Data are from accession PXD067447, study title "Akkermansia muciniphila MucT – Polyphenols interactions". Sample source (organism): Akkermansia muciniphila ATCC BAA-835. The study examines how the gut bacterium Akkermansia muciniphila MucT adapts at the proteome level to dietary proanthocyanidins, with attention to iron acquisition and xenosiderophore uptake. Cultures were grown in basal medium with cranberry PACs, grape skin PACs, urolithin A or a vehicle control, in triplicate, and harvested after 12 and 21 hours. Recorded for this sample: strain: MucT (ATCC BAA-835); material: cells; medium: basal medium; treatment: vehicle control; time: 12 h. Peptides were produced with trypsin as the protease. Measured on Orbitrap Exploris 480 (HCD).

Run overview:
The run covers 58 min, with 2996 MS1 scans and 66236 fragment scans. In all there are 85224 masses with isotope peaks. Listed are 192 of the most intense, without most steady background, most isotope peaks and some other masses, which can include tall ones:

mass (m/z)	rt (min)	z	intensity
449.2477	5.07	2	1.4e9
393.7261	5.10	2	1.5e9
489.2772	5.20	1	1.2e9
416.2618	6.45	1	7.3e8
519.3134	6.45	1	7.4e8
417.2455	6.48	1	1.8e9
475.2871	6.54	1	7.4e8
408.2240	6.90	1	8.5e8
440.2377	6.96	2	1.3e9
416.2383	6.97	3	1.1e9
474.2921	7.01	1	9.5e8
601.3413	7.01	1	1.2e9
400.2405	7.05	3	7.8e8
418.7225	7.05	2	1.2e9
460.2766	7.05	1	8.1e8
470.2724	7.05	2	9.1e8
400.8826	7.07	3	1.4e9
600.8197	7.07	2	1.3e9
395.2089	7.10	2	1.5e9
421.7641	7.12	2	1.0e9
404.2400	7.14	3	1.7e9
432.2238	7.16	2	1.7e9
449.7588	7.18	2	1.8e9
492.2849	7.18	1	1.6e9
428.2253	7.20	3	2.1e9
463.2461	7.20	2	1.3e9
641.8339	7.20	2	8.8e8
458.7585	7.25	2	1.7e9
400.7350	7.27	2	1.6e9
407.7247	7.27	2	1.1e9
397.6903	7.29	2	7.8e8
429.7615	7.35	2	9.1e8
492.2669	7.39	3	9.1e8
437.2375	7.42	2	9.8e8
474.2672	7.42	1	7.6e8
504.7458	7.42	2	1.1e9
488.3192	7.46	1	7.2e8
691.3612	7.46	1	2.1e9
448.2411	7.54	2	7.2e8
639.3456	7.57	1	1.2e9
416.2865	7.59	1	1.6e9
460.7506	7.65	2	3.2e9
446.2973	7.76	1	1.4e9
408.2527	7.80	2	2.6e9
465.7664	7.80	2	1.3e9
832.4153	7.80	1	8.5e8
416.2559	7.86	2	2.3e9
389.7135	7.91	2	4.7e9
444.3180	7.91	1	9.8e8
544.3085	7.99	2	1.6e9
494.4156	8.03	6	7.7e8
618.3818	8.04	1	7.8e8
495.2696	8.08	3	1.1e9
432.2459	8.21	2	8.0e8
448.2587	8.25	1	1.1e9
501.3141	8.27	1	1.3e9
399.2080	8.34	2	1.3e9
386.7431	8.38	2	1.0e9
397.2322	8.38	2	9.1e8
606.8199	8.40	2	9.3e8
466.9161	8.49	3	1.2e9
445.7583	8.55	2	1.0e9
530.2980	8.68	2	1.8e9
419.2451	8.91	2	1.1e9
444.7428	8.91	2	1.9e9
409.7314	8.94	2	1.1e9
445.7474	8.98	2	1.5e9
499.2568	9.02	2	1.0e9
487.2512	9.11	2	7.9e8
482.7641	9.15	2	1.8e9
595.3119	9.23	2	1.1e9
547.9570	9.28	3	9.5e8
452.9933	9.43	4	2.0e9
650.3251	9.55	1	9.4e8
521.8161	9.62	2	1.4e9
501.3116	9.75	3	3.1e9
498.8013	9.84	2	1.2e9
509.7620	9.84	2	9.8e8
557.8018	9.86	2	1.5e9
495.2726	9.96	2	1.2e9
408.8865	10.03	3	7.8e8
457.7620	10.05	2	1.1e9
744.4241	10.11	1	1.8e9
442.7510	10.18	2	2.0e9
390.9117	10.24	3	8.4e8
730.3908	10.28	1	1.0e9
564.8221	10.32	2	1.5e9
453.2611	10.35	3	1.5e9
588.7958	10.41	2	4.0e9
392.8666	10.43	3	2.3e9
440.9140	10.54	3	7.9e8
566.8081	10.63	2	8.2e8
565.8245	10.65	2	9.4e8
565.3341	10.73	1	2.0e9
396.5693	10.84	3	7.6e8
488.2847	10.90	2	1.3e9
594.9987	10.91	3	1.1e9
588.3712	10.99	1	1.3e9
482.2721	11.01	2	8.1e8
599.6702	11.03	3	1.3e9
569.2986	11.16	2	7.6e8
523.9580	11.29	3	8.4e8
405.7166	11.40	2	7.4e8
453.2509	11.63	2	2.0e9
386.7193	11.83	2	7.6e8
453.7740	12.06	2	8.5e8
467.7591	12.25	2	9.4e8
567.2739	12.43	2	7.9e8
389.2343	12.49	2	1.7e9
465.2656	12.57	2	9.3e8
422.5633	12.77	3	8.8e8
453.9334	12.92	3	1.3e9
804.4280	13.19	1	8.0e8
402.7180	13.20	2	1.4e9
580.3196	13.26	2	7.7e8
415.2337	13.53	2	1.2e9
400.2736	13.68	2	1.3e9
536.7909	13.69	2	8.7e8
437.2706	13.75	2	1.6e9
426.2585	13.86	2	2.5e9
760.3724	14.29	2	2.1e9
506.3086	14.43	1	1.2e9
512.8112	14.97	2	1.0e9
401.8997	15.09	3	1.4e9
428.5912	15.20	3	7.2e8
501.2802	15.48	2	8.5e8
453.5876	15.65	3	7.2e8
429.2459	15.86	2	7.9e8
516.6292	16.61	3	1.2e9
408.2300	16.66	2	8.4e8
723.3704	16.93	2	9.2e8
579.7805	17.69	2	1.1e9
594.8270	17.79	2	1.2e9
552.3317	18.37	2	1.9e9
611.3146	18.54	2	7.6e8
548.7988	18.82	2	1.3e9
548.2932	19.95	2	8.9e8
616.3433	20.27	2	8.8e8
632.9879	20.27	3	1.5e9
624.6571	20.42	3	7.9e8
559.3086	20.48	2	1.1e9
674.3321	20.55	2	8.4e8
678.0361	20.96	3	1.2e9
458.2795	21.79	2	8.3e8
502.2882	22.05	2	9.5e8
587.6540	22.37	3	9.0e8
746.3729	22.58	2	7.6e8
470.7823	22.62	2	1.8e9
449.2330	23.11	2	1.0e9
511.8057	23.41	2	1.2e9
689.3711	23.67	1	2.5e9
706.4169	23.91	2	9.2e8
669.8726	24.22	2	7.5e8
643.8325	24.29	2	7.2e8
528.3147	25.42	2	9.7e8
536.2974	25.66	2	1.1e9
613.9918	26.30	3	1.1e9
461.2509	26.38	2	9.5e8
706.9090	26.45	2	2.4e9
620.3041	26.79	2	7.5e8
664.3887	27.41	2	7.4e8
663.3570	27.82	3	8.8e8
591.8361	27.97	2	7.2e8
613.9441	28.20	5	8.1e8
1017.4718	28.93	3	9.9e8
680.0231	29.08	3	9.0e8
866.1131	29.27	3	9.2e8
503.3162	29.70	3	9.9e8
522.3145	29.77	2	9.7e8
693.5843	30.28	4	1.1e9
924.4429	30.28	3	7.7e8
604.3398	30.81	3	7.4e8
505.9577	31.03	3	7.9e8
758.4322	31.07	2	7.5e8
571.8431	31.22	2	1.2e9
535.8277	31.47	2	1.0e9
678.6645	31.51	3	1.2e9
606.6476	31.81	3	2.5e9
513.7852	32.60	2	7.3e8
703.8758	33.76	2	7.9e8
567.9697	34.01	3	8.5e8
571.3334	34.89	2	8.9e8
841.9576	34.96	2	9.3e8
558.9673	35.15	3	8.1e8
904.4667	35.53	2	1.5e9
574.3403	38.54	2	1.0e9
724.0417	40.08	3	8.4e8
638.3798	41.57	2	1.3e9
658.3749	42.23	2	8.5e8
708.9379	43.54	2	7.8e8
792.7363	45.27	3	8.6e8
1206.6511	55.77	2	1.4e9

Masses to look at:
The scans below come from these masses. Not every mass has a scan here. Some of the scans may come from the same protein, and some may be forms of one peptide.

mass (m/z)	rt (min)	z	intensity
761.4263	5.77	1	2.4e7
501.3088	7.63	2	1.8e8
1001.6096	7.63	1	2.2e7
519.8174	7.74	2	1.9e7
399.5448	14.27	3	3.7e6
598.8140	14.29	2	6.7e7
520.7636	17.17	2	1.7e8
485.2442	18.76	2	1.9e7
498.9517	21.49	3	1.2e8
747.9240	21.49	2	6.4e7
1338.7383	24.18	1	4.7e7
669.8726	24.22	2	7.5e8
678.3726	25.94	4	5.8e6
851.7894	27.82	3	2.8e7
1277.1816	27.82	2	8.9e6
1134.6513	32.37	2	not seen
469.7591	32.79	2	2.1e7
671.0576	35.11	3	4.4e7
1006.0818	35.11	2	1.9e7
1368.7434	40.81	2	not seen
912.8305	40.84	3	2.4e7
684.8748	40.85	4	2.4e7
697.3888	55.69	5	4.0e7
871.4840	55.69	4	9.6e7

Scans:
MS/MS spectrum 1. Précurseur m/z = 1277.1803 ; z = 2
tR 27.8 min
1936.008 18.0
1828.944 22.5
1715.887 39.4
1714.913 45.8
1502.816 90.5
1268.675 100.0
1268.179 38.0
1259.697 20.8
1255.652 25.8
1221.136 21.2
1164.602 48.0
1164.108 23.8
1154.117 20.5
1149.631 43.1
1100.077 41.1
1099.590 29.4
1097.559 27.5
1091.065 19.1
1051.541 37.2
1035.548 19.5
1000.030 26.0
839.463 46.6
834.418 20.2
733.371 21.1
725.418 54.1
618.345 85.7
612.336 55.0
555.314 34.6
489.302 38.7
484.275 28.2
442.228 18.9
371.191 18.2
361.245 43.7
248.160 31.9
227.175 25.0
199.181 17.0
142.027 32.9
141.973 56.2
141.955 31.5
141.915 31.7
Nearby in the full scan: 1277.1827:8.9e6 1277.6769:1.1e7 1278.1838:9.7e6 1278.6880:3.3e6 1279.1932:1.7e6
Assignments: 199.18 is a2; 227.18 is b2; 248.16 is y2; 361.25 is y3; 371.19 is int(LEQ); 442.23 is int(LEQA); 484.28 is b4; 489.30 is y4; 555.31 is b5; 612.34 is b6; 618.35 is y5; 725.42 is b7; 733.37 is y6; 834.42 is y7; 839.46 is b8; 1000.03 is y18(2+); 1035.55 is y19(2+); 1051.54 is b10; 1091.07 is y20-NH3(2+); 1268.18 is prec-H2O(2+); 1268.68 is prec-NH3(2+); 1502.82 is y13; 1828.94 is y16; 1936.01 is b18
Sequences that fit: {"ILEQAGINPDIRTGQLTDEQLTK": "99%"}
Protein: Small ribosomal subunit protein uS13 (rpsM, B2UNG5)

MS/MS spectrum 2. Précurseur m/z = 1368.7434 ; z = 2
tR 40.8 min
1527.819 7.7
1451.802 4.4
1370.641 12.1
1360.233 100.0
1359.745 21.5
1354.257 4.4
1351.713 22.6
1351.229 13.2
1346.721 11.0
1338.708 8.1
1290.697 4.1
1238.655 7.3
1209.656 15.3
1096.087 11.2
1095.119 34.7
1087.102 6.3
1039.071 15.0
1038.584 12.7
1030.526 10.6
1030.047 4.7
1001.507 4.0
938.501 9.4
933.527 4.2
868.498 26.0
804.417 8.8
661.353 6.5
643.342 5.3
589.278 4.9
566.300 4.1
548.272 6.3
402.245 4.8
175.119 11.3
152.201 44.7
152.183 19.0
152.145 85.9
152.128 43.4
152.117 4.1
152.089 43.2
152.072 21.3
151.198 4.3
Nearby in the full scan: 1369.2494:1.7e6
Assignments: 175.12 is y1; 402.25 is y4; 548.27 is b5; 643.34 is b6-H2O; 661.35 is b6; 868.50 is y15(2+); 938.50 is y8; 1001.51 is b9; 1030.05 is b18(2+); 1038.58 is y18(2+); 1095.12 is y19(2+); 1209.66 is y11; 1238.66 is y22(2+); 1338.71 is y12; 1359.75 is prec-H2O(2+); 1360.23 is prec-NH3(2+); 1451.80 is y13; 1527.82 is b13
Sequences that fit: {"LFGTEIPNEKRIEASLPYIYGIGR": "90%"}
Protein: Small ribosomal subunit protein uS13 (rpsM, B2UNG5)

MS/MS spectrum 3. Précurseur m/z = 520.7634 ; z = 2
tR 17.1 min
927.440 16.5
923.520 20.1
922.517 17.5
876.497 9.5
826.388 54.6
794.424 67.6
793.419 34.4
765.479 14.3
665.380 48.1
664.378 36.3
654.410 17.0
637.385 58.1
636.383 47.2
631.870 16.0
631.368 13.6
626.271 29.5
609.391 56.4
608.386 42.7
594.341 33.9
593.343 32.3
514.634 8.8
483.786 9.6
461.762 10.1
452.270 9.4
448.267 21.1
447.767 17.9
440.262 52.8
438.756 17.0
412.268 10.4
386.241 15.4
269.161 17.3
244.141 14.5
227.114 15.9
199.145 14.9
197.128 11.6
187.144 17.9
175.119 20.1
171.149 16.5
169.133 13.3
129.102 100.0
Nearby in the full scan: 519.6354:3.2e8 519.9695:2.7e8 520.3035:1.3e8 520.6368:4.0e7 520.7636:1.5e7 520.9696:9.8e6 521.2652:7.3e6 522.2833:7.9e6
Assignments: 175.12 is y1; 187.14 is a2; 197.13 is b2-H2O; 626.27 is y4; 826.39 is y6; 927.44 is y7
Sequences that fit: {"LTSINC(pam)YR": "40%"}
Protein: Small ribosomal subunit protein uS13 (rpsM, B2UNG5), if the peptide is right

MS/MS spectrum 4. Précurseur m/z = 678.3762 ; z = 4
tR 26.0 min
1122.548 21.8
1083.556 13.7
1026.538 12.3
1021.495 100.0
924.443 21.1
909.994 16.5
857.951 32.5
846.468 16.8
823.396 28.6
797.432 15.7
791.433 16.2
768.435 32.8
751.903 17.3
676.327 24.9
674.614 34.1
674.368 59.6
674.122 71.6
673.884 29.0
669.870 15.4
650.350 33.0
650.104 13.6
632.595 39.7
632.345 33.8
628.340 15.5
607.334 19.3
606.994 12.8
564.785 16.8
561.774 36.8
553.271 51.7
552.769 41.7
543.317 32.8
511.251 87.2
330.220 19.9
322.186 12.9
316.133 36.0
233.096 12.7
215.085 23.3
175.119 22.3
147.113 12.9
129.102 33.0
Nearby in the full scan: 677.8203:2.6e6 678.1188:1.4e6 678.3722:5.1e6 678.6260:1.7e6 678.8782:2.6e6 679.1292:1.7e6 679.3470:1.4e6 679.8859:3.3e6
Assignments: 129.10 is y1-H2O; 147.11 is y1; 751.90 is y13(2+); 768.44 is b7; 857.95 is y15(2+); 1026.54 is y19-H2O(2+)
Sequences that fit: {"RILEQAGINPDIRTGQLTDEQLTK with an M+1 precursor": "35%"}
Protein: Small ribosomal subunit protein uS13 (rpsM, B2UNG5), if the peptide is right

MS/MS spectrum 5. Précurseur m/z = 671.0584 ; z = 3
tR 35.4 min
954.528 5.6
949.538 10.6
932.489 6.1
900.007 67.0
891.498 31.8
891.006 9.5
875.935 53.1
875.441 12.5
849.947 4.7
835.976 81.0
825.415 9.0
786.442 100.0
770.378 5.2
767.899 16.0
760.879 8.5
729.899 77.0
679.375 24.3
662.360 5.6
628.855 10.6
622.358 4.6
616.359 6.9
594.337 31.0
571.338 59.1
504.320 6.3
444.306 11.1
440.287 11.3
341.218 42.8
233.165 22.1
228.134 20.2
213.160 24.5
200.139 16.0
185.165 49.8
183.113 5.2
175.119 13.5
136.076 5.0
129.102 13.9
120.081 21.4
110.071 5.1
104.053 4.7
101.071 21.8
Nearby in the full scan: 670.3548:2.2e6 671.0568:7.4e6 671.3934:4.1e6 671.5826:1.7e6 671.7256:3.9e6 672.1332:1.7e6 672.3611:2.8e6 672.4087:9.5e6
Assignments: 101.07 is imm Q; 175.12 is y1; 185.17 is a2; 200.14 is int(VQ-CO); 213.16 is b2; 228.13 is int(VQ); 341.22 is b3; 440.29 is b4; 444.31 is y3; 571.34 is y10(2+); 616.36 is y5; 628.86 is y11(2+); 679.38 is y12(2+); 729.90 is y13(2+); 786.44 is y14(2+); 835.98 is y15(2+); 891.01 is y16-H2O(2+); 891.50 is y16-NH3(2+); 900.01 is y16(2+); 949.54 is y17(2+)
Sequences that fit: {"IVQVITTDGILIEGDLRR": "99%"}
Protein: Small ribosomal subunit protein uS13 (rpsM, B2UNG5)

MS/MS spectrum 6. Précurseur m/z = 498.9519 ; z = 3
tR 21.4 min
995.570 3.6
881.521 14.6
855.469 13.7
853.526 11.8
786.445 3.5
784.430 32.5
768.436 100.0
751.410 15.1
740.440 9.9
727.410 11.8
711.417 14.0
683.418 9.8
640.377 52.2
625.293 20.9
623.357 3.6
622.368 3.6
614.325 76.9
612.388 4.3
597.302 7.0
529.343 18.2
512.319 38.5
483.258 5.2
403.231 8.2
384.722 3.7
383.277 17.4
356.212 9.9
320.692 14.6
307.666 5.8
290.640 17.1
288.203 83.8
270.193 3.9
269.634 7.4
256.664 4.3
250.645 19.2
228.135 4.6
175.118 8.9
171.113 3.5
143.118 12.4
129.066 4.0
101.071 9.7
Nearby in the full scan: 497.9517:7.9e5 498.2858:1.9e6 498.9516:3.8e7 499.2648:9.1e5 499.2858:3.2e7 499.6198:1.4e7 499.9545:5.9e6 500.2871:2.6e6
Assignments: 101.07 is imm Q; 129.07 is int(AG); 143.12 is int(GI-CO); 171.11 is int(GI); 175.12 is y1; 228.14 is int(IN); 250.65 is y4(2+); 256.66 is b4(2+); 270.19 is b2; 288.20 is y2; 307.67 is y5(2+); 320.69 is b5(2+); 356.21 is b6(2+); 383.28 is b3; 384.72 is b7(2+); 403.23 is y3; 483.26 is y4-NH3; 512.32 is b4; 597.30 is y5-NH3; 614.33 is y5; 622.37 is b5-H2O; 623.36 is b5-NH3; 640.38 is b5; 683.42 is a6; 711.42 is b6; 727.41 is y6; 740.44 is a7; 751.41 is b7-NH3; 768.44 is b7; 784.43 is y7; 853.53 is a8; 855.47 is y8; 881.52 is b8; 995.57 is b9
Sequences that fit: {"RILEQAGINPDIR": "99%"}
Protein: Small ribosomal subunit protein uS13 (rpsM, B2UNG5)

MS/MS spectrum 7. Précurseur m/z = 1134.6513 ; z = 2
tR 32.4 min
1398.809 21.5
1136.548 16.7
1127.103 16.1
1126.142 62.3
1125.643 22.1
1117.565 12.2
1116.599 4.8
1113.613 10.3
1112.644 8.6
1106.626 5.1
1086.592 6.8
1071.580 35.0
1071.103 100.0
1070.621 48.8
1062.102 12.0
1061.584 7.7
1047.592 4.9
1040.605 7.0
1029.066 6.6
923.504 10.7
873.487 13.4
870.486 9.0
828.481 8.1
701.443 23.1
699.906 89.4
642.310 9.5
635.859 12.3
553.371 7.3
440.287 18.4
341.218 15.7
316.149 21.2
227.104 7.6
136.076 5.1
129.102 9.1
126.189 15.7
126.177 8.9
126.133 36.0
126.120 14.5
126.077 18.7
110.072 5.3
Relative to scan 5, this peptide measures about 257.13 Da heavier. The peaks in common include that scan's b3 and b4. Moved by the same mass, divided by the ion's charge: that scan's y3 to 701.44 (y5 here), y5 to 873.49 (y7 here), y10(2+) to 699.91 (y12(2+) here).
Assignments: 129.10 is y1-H2O; 341.22 is b3; 440.29 is b4; 553.37 is b5; 699.91 is y12(2+); 701.44 is y5; 870.49 is b8; 873.49 is y7; 1040.61 is b10; 1061.58 is b19(2+); 1125.64 is prec-H2O(2+); 1126.14 is prec-NH3(2+); 1398.81 is y12
Sequences that fit: {"IVQVITTDGILIEGDLRREK": "90%"}
Protein: Small ribosomal subunit protein uS13 (rpsM, B2UNG5)

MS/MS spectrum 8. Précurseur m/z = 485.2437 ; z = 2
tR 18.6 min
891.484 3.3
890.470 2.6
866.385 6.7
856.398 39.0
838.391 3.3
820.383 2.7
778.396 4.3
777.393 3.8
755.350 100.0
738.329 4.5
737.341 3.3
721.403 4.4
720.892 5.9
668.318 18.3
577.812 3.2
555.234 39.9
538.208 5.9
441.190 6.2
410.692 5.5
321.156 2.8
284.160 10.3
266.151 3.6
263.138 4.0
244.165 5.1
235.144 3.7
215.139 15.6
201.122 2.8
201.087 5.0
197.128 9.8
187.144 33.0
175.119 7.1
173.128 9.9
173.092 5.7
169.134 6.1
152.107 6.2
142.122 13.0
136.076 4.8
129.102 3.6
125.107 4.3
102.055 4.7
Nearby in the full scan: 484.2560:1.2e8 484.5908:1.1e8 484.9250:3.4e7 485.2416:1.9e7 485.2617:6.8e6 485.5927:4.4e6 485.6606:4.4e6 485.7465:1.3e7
Assignments: 136.08 is imm Y; 173.13 is int(SI-CO); 175.12 is y1; 187.14 is a2; 197.13 is b2-H2O; 201.12 is int(SI); 215.14 is b2; 284.16 is b3-H2O; 321.16 is y2-NH3; 441.19 is y3; 538.21 is y4-NH3; 555.23 is y4; 668.32 is y5; 737.34 is y6-H2O; 738.33 is y6-NH3; 755.35 is y6; 838.39 is y7-H2O; 856.40 is y7
Sequences that fit: {"LTSINCYR": "99%"}
Protein: Small ribosomal subunit protein uS13 (rpsM, B2UNG5)

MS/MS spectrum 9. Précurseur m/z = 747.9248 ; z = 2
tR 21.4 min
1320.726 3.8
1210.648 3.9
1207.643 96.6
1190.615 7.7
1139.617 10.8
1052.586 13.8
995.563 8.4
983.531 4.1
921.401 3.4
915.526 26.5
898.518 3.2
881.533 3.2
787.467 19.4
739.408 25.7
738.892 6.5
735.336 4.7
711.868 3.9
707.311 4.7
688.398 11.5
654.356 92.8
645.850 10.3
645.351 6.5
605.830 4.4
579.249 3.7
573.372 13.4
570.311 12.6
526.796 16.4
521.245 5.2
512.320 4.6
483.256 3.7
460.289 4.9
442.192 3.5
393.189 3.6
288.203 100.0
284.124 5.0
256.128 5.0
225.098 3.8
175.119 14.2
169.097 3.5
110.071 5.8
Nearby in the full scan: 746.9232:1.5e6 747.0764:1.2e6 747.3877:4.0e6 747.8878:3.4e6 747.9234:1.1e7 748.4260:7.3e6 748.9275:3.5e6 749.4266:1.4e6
The same neutral mass as scan 6, in a different charge state and at about the same time. Recurring here: scan 6's b4, b9, y1 and y2.
Assignments: 175.12 is y1; 288.20 is y2; 483.26 is y4-NH3; 512.32 is b4; 739.41 is prec-NH3(2+); 983.53 is y9; 995.56 is b9; 1190.62 is b11-NH3; 1207.64 is b11; 1320.73 is b12
Sequences that fit: {"RILEQAGINPDIR": "90%"}
Protein: Small ribosomal subunit protein uS13 (rpsM, B2UNG5)

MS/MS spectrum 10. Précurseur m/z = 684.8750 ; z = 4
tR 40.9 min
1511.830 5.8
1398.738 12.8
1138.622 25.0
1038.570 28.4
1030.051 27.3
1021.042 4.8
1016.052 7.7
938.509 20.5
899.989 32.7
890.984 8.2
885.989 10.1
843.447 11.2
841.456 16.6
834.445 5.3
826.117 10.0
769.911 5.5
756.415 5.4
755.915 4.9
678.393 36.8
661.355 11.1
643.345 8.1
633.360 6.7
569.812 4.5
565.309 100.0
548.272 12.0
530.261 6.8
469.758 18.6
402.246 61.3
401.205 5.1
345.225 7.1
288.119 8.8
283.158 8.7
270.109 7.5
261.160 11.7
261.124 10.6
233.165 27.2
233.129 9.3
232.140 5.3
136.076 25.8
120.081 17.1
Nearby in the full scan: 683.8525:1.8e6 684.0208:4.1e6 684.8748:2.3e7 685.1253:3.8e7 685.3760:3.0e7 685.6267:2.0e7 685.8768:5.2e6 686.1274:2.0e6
The same neutral mass as scan 2, at another charge and at about the same time. Recurring here: scan 2's b5, b6, b18(2+), y4, y8 and y18(2+).
Assignments: 120.08 is imm F; 136.08 is imm Y; 232.14 is y2; 233.13 is int(PY-CO); 233.17 is a2; 261.12 is int(PY); 261.16 is b2; 270.11 is int(GTE-H2O); 283.16 is y5(2+); 288.12 is int(GTE); 345.23 is y3; 401.21 is int(GTEI); 402.25 is y4; 469.76 is y8(2+); 530.26 is b5-H2O; 548.27 is b5; 565.31 is y5; 569.81 is y10(2+); 633.36 is a6; 643.35 is b11(2+); 661.36 is b6; 678.39 is y6; 826.12 is y22(3+); 834.45 is b15-H2O(2+); 841.46 is y7; 843.45 is b15(2+); 890.98 is b16-H2O(2+); 899.99 is b16(2+); 938.51 is y8; 1021.04 is b18-H2O(2+); 1030.05 is b18(2+); 1038.57 is y18(2+); 1138.62 is y10
Sequences that fit: {"LFGTEIPNEKRIEASLPYIYGIGR": "99%"}
Protein: Small ribosomal subunit protein uS13 (rpsM, B2UNG5)

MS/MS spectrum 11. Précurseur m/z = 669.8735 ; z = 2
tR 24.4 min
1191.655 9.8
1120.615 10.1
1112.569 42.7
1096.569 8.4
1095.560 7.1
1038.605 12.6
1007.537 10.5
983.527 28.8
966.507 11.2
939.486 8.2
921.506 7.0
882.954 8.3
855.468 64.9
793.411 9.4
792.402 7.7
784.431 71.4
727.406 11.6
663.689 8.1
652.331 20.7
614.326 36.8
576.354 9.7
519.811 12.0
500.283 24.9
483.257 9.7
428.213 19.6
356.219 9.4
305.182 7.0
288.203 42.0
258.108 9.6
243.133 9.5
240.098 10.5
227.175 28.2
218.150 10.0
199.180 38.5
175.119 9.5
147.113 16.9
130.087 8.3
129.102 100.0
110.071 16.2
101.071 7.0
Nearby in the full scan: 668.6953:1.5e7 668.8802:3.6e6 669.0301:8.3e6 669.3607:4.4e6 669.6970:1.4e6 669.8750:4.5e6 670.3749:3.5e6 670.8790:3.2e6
Compared with scan 6, this peptide measures about 156.10 Da lighter. Shared peaks include that scan's y1, y2, y5, y6, y7 and y8. Shifted by that mass: scan 6's b3 to 227.18 (b2 here), b4 to 356.22 (b3 here).
Assignments: 101.07 is imm Q; 175.12 is y1; 199.18 is a2; 227.18 is b2; 240.10 is int(EQ-H2O); 243.13 is int(LE); 258.11 is int(EQ); 288.20 is y2; 356.22 is b3; 483.26 is y4-NH3; 500.28 is y4; 614.33 is y5; 727.41 is y6; 784.43 is y7; 855.47 is y8; 966.51 is y9-NH3; 983.53 is y9; 1112.57 is y10
Sequences that fit: {"ILEQAGINPDIR": "99%"}
Protein: Small ribosomal subunit protein uS13 (rpsM, B2UNG5)

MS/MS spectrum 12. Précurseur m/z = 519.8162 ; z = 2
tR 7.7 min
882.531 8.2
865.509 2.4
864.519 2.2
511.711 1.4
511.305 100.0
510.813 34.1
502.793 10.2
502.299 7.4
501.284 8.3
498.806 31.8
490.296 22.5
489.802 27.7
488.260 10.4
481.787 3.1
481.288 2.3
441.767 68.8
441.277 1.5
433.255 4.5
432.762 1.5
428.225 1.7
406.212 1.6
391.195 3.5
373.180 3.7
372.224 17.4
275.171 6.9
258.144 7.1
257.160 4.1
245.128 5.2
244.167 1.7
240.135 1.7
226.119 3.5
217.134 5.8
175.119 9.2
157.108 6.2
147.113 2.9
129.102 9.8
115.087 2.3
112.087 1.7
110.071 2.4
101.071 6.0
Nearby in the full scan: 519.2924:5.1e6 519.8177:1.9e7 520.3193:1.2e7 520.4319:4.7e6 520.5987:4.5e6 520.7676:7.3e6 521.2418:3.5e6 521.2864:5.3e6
Assignments: 101.07 is imm Q; 112.09 is imm R-NH3; 157.11 is y1-H2O; 175.12 is y1; 432.76 is b8(2+); 433.26 is y8-NH3(2+); 441.77 is y8(2+); 510.81 is prec-H2O(2+); 511.31 is prec-NH3(2+); 864.52 is b8; 865.51 is y8-NH3; 882.53 is y8
Sequences that fit: {"RGLPVRGQR": "75%"}
Protein: Small ribosomal subunit protein uS13 (rpsM, B2UNG5), if the peptide is right

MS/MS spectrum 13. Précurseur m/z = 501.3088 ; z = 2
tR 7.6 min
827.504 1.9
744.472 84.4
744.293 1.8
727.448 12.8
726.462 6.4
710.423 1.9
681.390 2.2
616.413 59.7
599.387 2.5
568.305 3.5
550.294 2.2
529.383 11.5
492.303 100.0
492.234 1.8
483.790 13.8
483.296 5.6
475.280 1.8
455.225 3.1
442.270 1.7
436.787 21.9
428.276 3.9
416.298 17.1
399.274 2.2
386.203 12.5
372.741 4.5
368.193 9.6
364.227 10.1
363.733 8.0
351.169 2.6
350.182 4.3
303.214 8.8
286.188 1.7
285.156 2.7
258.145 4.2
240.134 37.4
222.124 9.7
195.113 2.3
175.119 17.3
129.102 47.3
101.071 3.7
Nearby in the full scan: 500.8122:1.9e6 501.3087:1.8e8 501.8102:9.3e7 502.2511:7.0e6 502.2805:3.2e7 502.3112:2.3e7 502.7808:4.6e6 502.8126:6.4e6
Assignments: 101.07 is imm Q; 175.12 is y1; 240.13 is b2-H2O; 258.15 is b2; 286.19 is y2-NH3; 303.21 is y2; 363.73 is y6-H2O(2+); 364.23 is y6-NH3(2+); 368.19 is b3-H2O; 372.74 is y6(2+); 386.20 is b3; 399.27 is y3-NH3; 416.30 is y3; 428.28 is y7-NH3(2+); 436.79 is y7(2+); 455.23 is b4-H2O; 492.30 is prec-H2O(2+); 529.38 is y4; 568.31 is b5-H2O; 599.39 is y5-NH3; 616.41 is y5; 681.39 is b6-H2O; 726.46 is y6-H2O; 727.45 is y6-NH3; 744.47 is y6; 827.50 is b7
Sequences that fit: {"EKQSILKR": "99%"}
Protein: Small ribosomal subunit protein uS13 (rpsM, B2UNG5)

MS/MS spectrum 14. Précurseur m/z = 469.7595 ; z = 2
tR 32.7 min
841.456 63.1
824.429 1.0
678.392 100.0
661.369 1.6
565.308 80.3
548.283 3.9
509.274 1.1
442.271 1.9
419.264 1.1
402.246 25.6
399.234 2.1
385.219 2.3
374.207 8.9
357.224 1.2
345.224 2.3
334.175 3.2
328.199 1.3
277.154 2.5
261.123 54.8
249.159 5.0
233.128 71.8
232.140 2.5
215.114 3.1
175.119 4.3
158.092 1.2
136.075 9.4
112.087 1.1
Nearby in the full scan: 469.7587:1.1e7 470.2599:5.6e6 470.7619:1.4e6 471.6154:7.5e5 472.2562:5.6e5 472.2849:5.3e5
Relative to scan 10, the neutral mass is about 1797.97 Da lighter. The peaks in common include that scan's y2, y3, y4, y5, y6 and y7.
Assignments: 112.09 is imm R-NH3; 136.08 is imm Y; 158.09 is y1-NH3; 175.12 is y1; 215.11 is y2-NH3; 232.14 is y2; 233.13 is a2; 249.16 is int(YI-CO); 261.12 is b2; 277.15 is int(YI); 328.20 is y3-NH3; 334.18 is int(IYG); 345.22 is y3; 374.21 is b3; 385.22 is y4-NH3; 402.25 is y4; 548.28 is y5-NH3; 565.31 is y5; 661.37 is y6-NH3; 678.39 is y6; 824.43 is y7-NH3; 841.46 is y7
Sequences that fit: {"PYIYGIGR": "99%"}
Protein: Small ribosomal subunit protein uS13 (rpsM, B2UNG5)

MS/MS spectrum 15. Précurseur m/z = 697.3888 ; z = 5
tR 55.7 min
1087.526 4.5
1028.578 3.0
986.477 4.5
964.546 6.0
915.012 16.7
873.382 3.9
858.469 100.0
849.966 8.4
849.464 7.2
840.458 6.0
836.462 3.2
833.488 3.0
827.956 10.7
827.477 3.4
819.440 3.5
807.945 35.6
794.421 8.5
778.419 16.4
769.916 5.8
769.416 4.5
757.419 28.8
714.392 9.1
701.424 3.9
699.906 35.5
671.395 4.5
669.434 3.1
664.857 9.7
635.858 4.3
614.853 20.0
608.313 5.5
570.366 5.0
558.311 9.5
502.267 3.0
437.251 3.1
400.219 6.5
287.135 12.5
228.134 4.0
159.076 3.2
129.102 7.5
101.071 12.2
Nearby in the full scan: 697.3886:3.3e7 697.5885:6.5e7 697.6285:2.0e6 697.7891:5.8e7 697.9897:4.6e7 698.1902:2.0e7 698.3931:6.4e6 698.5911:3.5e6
Assignments: 101.07 is imm Q; 129.10 is y1-H2O; 159.08 is b2; 228.13 is int(VQ); 287.14 is b3; 400.22 is b4; 437.25 is y7(2+); 558.31 is y9(2+); 608.31 is b11(2+); 614.85 is y10(2+); 664.86 is b12(2+); 671.40 is y11(2+); 699.91 is y12(2+); 714.39 is b13(2+); 757.42 is y13(2+); 769.42 is b14-H2O(2+); 769.92 is b14-H2O(2+) 13C; 778.42 is b14(2+); 807.95 is y14(2+); 819.44 is b15-NH3(2+); 827.96 is b15(2+); 849.46 is y15-H2O(2+); 849.97 is y15-H2O(2+) 13C; 858.47 is y15(2+); 915.01 is y16(2+); 964.55 is y17(2+); 986.48 is b9; 1028.58 is y18(2+); 1087.53 is b10
Sequences that fit: {"TGQLTDEQLTKIVQVITTDGILIEGDLRREK": "99%"}
Protein: Small ribosomal subunit protein uS13 (rpsM, B2UNG5)

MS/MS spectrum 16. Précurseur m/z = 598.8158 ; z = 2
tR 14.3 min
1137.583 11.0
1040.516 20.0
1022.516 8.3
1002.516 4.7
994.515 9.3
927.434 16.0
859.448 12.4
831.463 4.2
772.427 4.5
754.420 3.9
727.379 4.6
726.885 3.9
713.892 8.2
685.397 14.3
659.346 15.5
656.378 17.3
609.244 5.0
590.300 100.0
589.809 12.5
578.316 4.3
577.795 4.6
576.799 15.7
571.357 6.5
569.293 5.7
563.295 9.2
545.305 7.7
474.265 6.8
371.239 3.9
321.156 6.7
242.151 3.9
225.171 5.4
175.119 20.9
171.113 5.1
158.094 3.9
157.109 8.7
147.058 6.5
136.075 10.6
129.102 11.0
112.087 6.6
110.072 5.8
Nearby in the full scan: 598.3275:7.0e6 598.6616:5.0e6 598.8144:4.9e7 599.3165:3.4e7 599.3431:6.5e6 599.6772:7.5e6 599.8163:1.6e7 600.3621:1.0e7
Assignments: 112.09 is imm R-NH3; 136.08 is imm Y; 157.11 is y1-H2O; 158.09 is y1-NH3; 175.12 is y1; 321.16 is y2-NH3; 371.24 is b3; 571.36 is b5; 589.81 is prec-H2O(2+); 590.30 is prec-NH3(2+); 609.24 is y4-NH3; 685.40 is b6; 859.45 is b7; 927.43 is y7; 994.52 is a8; 1022.52 is b8; 1040.52 is y8
Sequences that fit: {"RLTSINC(pam)YR": "90%"}
Protein: Small ribosomal subunit protein uS13 (rpsM, B2UNG5)

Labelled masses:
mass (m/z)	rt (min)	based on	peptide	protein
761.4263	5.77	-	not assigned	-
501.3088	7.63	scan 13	EKQSILKR	rpsM
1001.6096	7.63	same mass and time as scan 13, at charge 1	EKQSILKR	rpsM
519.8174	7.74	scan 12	RGLPVRGQR (uncertain)	rpsM, if the peptide is right
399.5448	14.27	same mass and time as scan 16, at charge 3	RLTSINC(pam)YR	rpsM
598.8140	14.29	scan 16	RLTSINC(pam)YR	rpsM
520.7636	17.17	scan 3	LTSINC(pam)YR (only a guess)	rpsM, if the peptide is right
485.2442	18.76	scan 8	LTSINCYR	rpsM
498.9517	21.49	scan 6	RILEQAGINPDIR	rpsM
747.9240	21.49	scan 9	RILEQAGINPDIR	rpsM
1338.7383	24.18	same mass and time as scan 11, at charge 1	ILEQAGINPDIR	rpsM
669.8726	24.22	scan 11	ILEQAGINPDIR	rpsM
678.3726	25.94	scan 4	RILEQAGINPDIRTGQLTDEQLTK with an M+1 precursor (only a guess)	rpsM, if the peptide is right
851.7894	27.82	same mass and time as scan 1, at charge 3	ILEQAGINPDIRTGQLTDEQLTK	rpsM
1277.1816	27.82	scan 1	ILEQAGINPDIRTGQLTDEQLTK	rpsM
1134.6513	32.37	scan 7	IVQVITTDGILIEGDLRREK	rpsM
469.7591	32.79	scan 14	PYIYGIGR	rpsM
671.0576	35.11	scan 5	IVQVITTDGILIEGDLRR	rpsM
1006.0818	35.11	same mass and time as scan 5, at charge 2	IVQVITTDGILIEGDLRR	rpsM
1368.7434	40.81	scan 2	LFGTEIPNEKRIEASLPYIYGIGR	rpsM
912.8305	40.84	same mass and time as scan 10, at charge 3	LFGTEIPNEKRIEASLPYIYGIGR	rpsM
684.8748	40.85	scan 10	LFGTEIPNEKRIEASLPYIYGIGR	rpsM
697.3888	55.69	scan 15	TGQLTDEQLTKIVQVITTDGILIEGDLRREK	rpsM
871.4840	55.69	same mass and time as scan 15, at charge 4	TGQLTDEQLTKIVQVITTDGILIEGDLRREK	rpsM

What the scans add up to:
- Scans 1, 2, 5, 6, 7, 8, 9, 10, 11, 13, 14, 15 and 16: 11 peptides of Small ribosomal subunit protein uS13 (rpsM, B2UNG5). These scans cover residues 4-27 and 32-89 of its 125 residues. Scans 3, 4 and 12 may belong here too.